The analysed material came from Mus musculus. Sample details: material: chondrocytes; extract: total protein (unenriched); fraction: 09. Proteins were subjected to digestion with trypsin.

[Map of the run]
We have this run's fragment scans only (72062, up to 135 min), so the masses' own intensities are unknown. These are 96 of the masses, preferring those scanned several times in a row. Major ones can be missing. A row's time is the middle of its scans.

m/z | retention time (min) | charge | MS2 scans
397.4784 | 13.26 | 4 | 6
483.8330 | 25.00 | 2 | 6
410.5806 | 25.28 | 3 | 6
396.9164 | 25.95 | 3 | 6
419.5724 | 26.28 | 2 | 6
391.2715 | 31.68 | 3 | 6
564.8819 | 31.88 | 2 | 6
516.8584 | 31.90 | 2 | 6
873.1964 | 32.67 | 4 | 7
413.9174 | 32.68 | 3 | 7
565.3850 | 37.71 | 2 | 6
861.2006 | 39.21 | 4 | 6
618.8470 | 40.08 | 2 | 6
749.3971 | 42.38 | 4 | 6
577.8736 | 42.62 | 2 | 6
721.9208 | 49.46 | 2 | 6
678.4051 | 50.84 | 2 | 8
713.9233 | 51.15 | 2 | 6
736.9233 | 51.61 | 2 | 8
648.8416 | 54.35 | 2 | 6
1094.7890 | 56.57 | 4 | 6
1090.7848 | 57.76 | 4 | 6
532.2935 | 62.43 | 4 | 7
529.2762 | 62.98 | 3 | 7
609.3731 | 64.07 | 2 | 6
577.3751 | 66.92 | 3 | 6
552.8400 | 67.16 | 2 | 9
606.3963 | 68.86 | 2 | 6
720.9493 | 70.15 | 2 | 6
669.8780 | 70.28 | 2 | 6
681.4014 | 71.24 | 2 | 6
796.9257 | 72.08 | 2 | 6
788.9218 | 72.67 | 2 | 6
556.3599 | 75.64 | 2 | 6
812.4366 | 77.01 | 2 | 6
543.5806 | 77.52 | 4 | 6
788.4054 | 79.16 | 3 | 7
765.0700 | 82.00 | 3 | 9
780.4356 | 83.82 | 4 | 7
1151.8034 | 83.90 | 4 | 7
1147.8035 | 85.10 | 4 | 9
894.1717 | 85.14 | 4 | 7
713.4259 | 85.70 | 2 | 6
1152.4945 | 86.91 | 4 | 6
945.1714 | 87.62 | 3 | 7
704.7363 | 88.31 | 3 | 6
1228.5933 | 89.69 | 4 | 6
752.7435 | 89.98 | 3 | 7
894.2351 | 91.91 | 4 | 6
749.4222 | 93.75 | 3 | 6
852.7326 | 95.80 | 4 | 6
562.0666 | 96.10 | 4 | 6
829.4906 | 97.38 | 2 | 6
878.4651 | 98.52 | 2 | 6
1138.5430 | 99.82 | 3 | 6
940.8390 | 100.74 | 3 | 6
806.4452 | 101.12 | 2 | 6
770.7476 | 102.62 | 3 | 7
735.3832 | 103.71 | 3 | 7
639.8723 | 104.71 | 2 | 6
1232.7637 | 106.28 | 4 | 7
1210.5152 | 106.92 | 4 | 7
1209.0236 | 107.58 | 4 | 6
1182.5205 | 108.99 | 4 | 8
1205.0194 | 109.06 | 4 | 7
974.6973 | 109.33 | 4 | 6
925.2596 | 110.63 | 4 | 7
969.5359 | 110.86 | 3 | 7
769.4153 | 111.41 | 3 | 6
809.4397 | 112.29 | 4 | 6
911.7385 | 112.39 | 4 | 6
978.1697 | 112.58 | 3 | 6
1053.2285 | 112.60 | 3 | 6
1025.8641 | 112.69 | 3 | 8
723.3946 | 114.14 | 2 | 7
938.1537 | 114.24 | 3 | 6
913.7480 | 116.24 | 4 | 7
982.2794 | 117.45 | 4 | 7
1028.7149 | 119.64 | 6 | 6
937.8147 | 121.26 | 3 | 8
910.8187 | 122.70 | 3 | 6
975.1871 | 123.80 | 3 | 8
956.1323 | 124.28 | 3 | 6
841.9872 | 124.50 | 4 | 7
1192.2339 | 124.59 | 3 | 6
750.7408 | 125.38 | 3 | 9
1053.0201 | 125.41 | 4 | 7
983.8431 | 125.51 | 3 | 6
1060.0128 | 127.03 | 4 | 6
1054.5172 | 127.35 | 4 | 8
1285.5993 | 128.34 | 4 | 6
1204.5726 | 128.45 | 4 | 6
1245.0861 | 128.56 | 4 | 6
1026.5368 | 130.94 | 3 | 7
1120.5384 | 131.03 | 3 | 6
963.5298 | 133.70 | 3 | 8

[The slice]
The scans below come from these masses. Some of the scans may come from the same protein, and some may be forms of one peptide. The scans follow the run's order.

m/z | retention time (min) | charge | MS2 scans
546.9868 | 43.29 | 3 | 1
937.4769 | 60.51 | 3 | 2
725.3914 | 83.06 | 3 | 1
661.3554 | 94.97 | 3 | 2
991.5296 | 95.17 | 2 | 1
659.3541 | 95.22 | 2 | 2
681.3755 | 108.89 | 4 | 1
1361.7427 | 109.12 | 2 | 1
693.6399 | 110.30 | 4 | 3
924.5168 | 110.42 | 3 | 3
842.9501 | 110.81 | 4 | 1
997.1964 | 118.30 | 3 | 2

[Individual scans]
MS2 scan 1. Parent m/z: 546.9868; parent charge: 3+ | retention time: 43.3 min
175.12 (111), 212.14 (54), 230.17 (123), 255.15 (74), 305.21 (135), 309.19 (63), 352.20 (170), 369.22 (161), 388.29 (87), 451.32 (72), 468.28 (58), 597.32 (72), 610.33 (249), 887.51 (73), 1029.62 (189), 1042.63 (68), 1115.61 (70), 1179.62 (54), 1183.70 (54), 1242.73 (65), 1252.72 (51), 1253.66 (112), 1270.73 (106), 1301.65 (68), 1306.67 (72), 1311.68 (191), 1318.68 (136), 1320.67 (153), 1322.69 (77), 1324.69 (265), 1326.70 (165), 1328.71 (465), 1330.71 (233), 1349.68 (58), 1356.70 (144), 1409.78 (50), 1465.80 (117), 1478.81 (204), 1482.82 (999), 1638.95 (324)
Labelled peaks: 175.12 (y1), 255.15 (y2-NH3), 305.21 (intact tag), 352.20 (y3-NH3), 369.22 (y3), 468.28 (b1), 597.32 (b2), 610.33 (y6), 1029.62 (b3), 1042.63 (y7), 1183.70 (b5), 1242.73 (a6), 1252.72 (b6-H2O), 1270.73 (b6), 1638.95 (precursor)
Candidate: (+304.21)-YEK(+304.21)PGSPPR (99%)
From: Fibronectin (Fn1, P11276)

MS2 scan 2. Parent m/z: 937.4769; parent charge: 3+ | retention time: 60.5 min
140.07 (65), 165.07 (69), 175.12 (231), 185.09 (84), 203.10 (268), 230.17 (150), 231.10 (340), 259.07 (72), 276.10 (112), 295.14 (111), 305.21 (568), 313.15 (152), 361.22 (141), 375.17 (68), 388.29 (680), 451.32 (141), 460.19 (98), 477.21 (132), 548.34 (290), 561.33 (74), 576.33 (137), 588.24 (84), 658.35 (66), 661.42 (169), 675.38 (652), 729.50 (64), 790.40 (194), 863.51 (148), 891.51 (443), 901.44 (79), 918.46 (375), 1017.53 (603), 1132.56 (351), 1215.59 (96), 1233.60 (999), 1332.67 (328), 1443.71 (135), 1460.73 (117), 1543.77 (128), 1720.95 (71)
Labelled peaks: 175.12 (y1), 185.09 (int. PS), 203.10 (a2), 231.10 (b2), 276.10 (int. QM(+15.99)), 295.14 (int. PSQ-H2O), 305.21 (intact tag), 313.15 (int. PSQ), 361.22 (y3), 375.17 (int. M(+15.99)QV), 460.19 (int. PSQM(+15.99)), 548.34 (int. DK(+304.21)), 561.33 (y5), 588.24 (int. PSQM(+15.99)Q), 658.35 (y6-NH3), 661.42 (int. IDK(+304.21)), 675.38 (y6), 790.40 (y7), 863.51 (a5), 891.51 (b5), 901.44 (y8-NH3), 918.46 (y8), 1017.53 (y9), 1132.56 (y10), 1215.59 (y11-H2O), 1233.60 (y11), 1332.67 (y12), 1443.71 (y13-NH3), 1460.73 (y13), 1543.77 (y14-CH4SO)
Candidate: TEIDK(+304.21)PSQM(+15.99)QVTDVQDNSISVR (75%); or TEIDK(+304.21)P(+15.99)SQMQVTDVQDNSISVR (20%)
From: Fibronectin (Fn1, P11276)

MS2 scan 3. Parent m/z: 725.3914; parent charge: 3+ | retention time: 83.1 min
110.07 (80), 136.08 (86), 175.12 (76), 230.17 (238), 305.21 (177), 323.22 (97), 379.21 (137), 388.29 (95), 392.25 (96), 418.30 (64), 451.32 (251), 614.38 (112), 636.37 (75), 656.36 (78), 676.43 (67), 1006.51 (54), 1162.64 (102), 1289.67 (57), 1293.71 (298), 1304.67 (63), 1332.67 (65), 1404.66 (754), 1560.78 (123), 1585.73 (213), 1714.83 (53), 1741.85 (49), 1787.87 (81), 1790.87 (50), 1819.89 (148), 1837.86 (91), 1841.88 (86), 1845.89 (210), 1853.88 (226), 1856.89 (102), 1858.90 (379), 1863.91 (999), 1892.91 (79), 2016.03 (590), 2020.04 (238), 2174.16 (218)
Labelled peaks: 136.08 (Y immonium), 305.21 (intact tag), 392.25 (b1), 451.32 (y1), 614.38 (y2), 656.36 (b3), 1006.51 (y6), 1304.67 (y9), 1560.78 (b12), 2174.16 (precursor)
Candidate: (+304.21)-SYTITGLQPGTDYK(+304.21) with a sodium ion in place of a proton (+21.982 Da) (unlocalised) (40%); or none of these (60%)
From: Fibronectin (Fn1, P11276), if the peptide is right

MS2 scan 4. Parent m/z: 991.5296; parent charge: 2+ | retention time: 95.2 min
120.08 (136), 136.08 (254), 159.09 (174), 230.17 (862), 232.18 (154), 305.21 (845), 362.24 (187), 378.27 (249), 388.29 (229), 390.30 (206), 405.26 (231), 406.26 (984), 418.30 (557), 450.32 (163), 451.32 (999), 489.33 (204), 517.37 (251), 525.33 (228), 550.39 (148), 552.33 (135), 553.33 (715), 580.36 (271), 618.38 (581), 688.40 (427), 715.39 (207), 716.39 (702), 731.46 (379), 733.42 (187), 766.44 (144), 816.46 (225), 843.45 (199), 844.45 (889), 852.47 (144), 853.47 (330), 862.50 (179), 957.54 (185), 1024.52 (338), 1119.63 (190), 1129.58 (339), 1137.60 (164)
Labelled peaks: 120.08 (F immonium), 136.08 (Y immonium), 159.09 (W immonium), 305.21 (intact tag), 378.27 (a1), 406.26 (b1), 451.32 (y1), 525.33 (a2), 553.33 (b2), 580.36 (y2), 688.40 (a3), 716.39 (b3), 766.44 (y3), 816.46 (a4), 844.45 (b4), 853.47 (y4), 957.54 (b5), 1129.58 (b7)
Candidate: (+304.21)-TFYQIGDSWEK(+304.21) (99%)
From: Fibronectin (Fn1, P11276)
Likely also present: (+304.21)-IAELMPGASGAEVK(+304.21), charge 2, m/z 991.07; its peaks: 489.33 (b2), 550.39 (y2), 618.38 (b3), 731.46 (b4), 862.50 (b5), 1119.63 (y9)

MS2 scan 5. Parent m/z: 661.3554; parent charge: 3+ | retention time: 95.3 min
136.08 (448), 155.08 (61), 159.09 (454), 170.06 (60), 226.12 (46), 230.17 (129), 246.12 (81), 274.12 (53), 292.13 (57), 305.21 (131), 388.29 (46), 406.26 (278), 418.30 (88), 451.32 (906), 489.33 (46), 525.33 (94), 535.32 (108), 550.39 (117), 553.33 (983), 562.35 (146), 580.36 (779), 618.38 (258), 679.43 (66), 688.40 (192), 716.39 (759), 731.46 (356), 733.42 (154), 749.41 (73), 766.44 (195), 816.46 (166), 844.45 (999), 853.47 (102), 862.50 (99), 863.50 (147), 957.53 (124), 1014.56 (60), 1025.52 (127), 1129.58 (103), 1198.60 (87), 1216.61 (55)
Same neutral mass as scan 4, at another charge and at about the same time. The peaks in common include scan 4's b3, b4, b5, b7, y1, y2, y3 and y4.
Labelled peaks: 136.08 (Y immonium), 159.09 (W immonium), 246.12 (int. SW-CO), 274.12 (int. SW), 292.13 (int. YQ), 305.21 (intact tag), 406.26 (b1), 451.32 (y1), 525.33 (a2), 535.32 (b2-H2O), 553.33 (b2), 562.35 (y2-H2O), 580.36 (y2), 688.40 (a3), 716.39 (b3), 749.41 (y3-NH3), 766.44 (y3), 816.46 (a4), 844.45 (b4), 853.47 (y4), 957.53 (b5), 1014.56 (b6), 1025.52 (y6), 1129.58 (b7), 1198.60 (b8-H2O), 1216.61 (b8)
Candidate: (+304.21)-TFYQIGDSWEK(+304.21) (99%)
From: Fibronectin (Fn1, P11276)
Likely also present: (+304.21)-IAELMPGASGAEVK(+304.21), charge 3, m/z 661.05; its peaks: 489.33 (b2), 550.39 (y2), 618.38 (b3), 679.43 (y3), 731.46 (b4), 862.50 (b5)

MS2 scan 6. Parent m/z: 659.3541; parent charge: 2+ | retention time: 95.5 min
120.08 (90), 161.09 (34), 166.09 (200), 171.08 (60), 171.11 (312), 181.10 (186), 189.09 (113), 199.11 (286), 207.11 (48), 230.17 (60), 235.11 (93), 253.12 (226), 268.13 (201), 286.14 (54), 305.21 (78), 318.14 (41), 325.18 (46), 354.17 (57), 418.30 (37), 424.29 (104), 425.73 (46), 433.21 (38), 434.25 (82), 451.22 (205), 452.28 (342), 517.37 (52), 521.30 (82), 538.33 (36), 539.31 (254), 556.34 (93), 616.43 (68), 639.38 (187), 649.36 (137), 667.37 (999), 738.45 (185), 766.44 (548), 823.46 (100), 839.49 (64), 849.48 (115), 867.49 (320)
Labelled peaks: 120.08 (F immonium), 161.09 (int. TS-CO), 166.09 (y1), 171.08 (int. TS-H2O), 171.11 (int. TP-CO), 181.10 (int. TP-H2O), 189.09 (int. TS), 199.11 (int. TP), 235.11 (y2-H2O), 253.12 (y2), 268.13 (int. PTS-H2O), 286.14 (int. PTS), 305.21 (intact tag), 354.17 (y3), 424.29 (a1), 433.21 (y4-H2O), 451.22 (y4), 452.28 (b1), 521.30 (b2-H2O), 539.31 (b2), 639.38 (a3), 649.36 (b3-H2O), 667.37 (b3), 738.45 (a4), 766.44 (b4), 839.49 (a5), 849.48 (b5-H2O), 867.49 (b5)
Candidate: (+304.21)-FSQVTPTSF (99%)
From: Fibronectin (Fn1, P11276)

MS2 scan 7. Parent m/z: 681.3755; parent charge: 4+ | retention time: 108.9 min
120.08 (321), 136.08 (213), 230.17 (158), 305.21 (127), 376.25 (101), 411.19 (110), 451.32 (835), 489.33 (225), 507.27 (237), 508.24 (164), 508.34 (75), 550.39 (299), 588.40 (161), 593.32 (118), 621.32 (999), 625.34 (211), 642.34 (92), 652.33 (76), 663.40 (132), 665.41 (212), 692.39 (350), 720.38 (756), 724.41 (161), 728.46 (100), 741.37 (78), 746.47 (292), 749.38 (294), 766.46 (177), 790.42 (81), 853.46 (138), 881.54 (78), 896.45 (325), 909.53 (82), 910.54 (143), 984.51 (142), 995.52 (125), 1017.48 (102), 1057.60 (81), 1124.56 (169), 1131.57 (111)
Labelled peaks: 120.08 (F immonium), 305.21 (intact tag), 411.19 (int. PPTD), 451.32 (y1), 507.27 (b2), 508.24 (int. PPPTD), 550.39 (y2), 593.32 (a3), 621.32 (b3), 652.33 (int. PPTDLQ), 665.41 (y3), 692.39 (a4), 720.38 (b4), 766.46 (y4)
Candidate: (+304.21)-SDNVPPPTDLQFVELTDVK(+304.21) (90%)
From: Fibronectin (Fn1, P11276)
Likely also present: (+304.21)-ALVTGYFMQVAHLER, charge 3, m/z 680.37; its peaks: 489.33 (b2), 588.40 (b3), 625.34 (y5), 724.41 (y6), 746.47 (b5), 909.53 (b6)

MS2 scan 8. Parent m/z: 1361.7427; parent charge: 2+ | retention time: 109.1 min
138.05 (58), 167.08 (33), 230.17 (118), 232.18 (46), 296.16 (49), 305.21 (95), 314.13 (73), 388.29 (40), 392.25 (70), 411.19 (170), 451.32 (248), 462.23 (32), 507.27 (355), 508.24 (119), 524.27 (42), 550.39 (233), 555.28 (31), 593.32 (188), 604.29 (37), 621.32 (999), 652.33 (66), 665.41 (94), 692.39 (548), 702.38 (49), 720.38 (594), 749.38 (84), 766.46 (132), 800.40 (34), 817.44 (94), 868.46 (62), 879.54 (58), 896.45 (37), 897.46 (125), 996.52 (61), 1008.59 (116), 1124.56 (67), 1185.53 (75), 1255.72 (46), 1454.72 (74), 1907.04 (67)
Same neutral mass as scan 7, in a different charge state and at about the same time. Recurring here: that scan's b2, b3, b4, y1, y2, y3 and y4.
Labelled peaks: 296.16 (int. PPT), 305.21 (intact tag), 314.13 (int. PTD), 392.25 (b1), 411.19 (int. PPTD), 451.32 (y1), 507.27 (b2), 508.24 (int. PPPTD), 524.27 (int. PPTDL), 550.39 (y2), 555.28 (int. PTDLQ), 593.32 (a3), 604.29 (b3-NH3), 621.32 (b3), 652.33 (int. PPTDLQ), 665.41 (y3), 692.39 (a4), 702.38 (b4-H2O), 720.38 (b4), 766.46 (y4), 817.44 (b5), 879.54 (y5), 897.46 (b6-NH3), 1008.59 (y6)
Candidate: (+304.21)-SDNVPPPTDLQFVELTDVK(+304.21) (99%)
From: Fibronectin (Fn1, P11276)

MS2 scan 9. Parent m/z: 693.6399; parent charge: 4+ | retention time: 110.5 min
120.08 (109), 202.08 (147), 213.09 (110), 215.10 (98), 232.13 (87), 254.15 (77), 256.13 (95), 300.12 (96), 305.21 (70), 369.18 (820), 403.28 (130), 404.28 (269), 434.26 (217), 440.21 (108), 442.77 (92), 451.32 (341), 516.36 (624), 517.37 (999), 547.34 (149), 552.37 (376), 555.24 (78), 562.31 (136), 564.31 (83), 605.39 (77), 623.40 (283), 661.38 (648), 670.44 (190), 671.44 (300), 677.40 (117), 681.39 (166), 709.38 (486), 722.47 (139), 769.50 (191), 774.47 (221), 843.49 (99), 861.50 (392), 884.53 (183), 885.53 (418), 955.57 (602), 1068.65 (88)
Labelled peaks: 300.12 (int. SPD), 305.21 (intact tag), 434.26 (b1), 451.32 (y1), 547.34 (b2), 552.37 (y2), 605.39 (y3-H2O), 623.40 (y3), 661.38 (b3), 722.47 (y4), 774.47 (b4), 843.49 (b5-H2O), 861.50 (b5)
Candidate: (+304.21)-EINLSPDSSSVIVSGLM(+15.99)VATK(+304.21) (90%)
From: Fibronectin (Fn1, P11276)

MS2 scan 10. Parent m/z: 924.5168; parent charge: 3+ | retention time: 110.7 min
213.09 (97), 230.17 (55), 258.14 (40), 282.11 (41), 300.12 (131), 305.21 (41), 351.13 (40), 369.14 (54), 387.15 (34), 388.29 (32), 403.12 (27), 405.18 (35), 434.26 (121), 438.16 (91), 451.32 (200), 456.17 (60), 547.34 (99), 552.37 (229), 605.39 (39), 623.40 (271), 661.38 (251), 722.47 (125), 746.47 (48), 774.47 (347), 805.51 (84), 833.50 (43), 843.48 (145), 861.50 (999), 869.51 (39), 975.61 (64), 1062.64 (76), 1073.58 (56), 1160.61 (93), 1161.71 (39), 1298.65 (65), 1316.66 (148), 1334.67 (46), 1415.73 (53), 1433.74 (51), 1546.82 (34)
Same neutral mass as scan 9, in a different charge state and at about the same time. The peaks in common include that scan's b2, b3, b4, b5, y1, y2, y3 and y4.
Labelled peaks: 213.09 (int. PD), 258.14 (int. SGL), 282.11 (int. SPD-H2O), 300.12 (int. SPD), 305.21 (intact tag), 387.15 (int. SPDS), 405.18 (int. SGLM(+15.99)), 434.26 (b1), 451.32 (y1), 547.34 (b2), 552.37 (y2), 605.39 (y3-H2O), 623.40 (y3), 661.38 (b3), 722.47 (y4), 746.47 (a4), 774.47 (b4), 805.51 (y5-CH4SO), 833.50 (a5), 843.48 (b5-H2O), 861.50 (b5), 869.51 (y5), 975.61 (y7-CH4SO), 1062.64 (y8-CH4SO), 1073.58 (b7), 1160.61 (b8), 1161.71 (y9-CH4SO), 1316.66 (b10-H2O), 1334.67 (b10), 1415.73 (b11-H2O), 1433.74 (b11), 1546.82 (b12)
Candidate: (+304.21)-EINLSPDSSSVIVSGLM(+15.99)VATK(+304.21) (99%)
From: Fibronectin (Fn1, P11276)

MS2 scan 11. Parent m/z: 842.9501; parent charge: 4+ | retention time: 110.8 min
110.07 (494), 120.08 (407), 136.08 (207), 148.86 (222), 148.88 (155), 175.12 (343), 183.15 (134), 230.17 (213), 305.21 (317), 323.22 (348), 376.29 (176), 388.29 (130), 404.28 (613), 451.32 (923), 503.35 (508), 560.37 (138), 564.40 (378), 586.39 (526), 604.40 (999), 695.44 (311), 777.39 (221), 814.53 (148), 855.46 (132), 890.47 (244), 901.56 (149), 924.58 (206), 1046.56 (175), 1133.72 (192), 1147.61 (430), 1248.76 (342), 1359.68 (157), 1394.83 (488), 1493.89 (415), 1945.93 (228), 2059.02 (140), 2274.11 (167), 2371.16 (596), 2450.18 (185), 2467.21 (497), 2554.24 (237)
Labelled peaks: 110.07 (H immonium), 175.12 (y1), 305.21 (intact tag), 376.29 (a1), 404.28 (b1), 503.35 (b2), 586.39 (b3-H2O), 604.40 (b3), 777.39 (y6), 814.53 (b5), 890.47 (y7), 901.56 (b6), 1046.56 (y9), 1147.61 (y10), 1359.68 (y12), 1945.93 (y17), 2059.02 (y18), 2274.11 (y20), 2371.16 (y21)
Candidate: (+304.21)-VVTPLSPPTNLHLEANPDTGVLTVSWER + a sodium ion in place of a proton (+21.982 Da) (site open) (90%)
From: Fibronectin (Fn1, P11276)

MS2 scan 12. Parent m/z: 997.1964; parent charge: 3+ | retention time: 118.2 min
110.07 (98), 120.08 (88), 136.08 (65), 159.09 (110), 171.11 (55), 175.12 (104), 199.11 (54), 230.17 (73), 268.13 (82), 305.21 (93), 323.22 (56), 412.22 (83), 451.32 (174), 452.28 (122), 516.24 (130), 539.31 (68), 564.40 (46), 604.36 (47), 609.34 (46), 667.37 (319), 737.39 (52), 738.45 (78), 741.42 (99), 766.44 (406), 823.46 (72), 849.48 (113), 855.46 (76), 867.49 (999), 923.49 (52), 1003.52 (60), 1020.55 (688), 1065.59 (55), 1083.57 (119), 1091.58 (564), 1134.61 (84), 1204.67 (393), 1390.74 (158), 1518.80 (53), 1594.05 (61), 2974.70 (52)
Compared with scan 6, the neutral mass is about 1671.87 Da heavier. Recurring here: scan 6's b1, b2, b3, b4 and b5.
Labelled peaks: 120.08 (F immonium), 136.08 (Y immonium), 159.09 (W immonium), 171.11 (int. TP-CO), 175.12 (y1), 199.11 (int. TP), 305.21 (intact tag), 412.22 (int. PSVQ), 452.28 (b1), 539.31 (b2), 609.34 (y5), 667.37 (b3), 737.39 (y6), 738.45 (a4), 766.44 (b4), 849.48 (b5-H2O), 867.49 (b5), 923.49 (y8), 1003.52 (y9-NH3), 1020.55 (y9), 1065.59 (b7), 1091.58 (y10), 1134.61 (b8-H2O), 1204.67 (y11), 1390.74 (y12), 1518.80 (y13)
Candidate: (+304.21)-FSQVTPTSFTAQWIAPSVQLTGYR (99%)
From: Fibronectin (Fn1, P11276)

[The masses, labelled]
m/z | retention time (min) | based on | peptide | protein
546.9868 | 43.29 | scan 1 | (+304.21)-YEK(+304.21)PGSPPR | Fn1
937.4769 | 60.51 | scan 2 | TEIDK(+304.21)PSQM(+15.99)QVTDVQDNSISVR (site uncertain) | Fn1
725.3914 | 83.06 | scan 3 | (+304.21)-SYTITGLQPGTDYK(+304.21) plus a sodium ion in place of a proton (+21.982 Da), site not determined (only a guess) | Fn1, if the peptide is right
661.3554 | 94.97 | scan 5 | (+304.21)-TFYQIGDSWEK(+304.21) | Fn1
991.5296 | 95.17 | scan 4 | (+304.21)-TFYQIGDSWEK(+304.21) | Fn1
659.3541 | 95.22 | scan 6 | (+304.21)-FSQVTPTSF | Fn1
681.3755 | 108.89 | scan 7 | (+304.21)-SDNVPPPTDLQFVELTDVK(+304.21) | Fn1
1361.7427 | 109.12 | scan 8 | (+304.21)-SDNVPPPTDLQFVELTDVK(+304.21) | Fn1
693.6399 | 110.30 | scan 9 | (+304.21)-EINLSPDSSSVIVSGLM(+15.99)VATK(+304.21) | Fn1
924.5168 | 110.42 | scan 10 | (+304.21)-EINLSPDSSSVIVSGLM(+15.99)VATK(+304.21) | Fn1
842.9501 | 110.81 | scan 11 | (+304.21)-VVTPLSPPTNLHLEANPDTGVLTVSWER + a sodium ion in place of a proton (+21.982 Da) (site open) | Fn1
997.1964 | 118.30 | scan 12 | (+304.21)-FSQVTPTSFTAQWIAPSVQLTGYR | Fn1

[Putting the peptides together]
- Scans 1, 2, 4, 5, 6, 7, 8, 9, 10, 11 and 12: 8 peptides of Fibronectin (Fn1, P11276). These scans cover residues 568-578, 903-921, 1169-1196, 1630-1651, 1820-1843, 1857-1877 and 2027-2035 of its 2477 residues. Scan 3 may belong here too.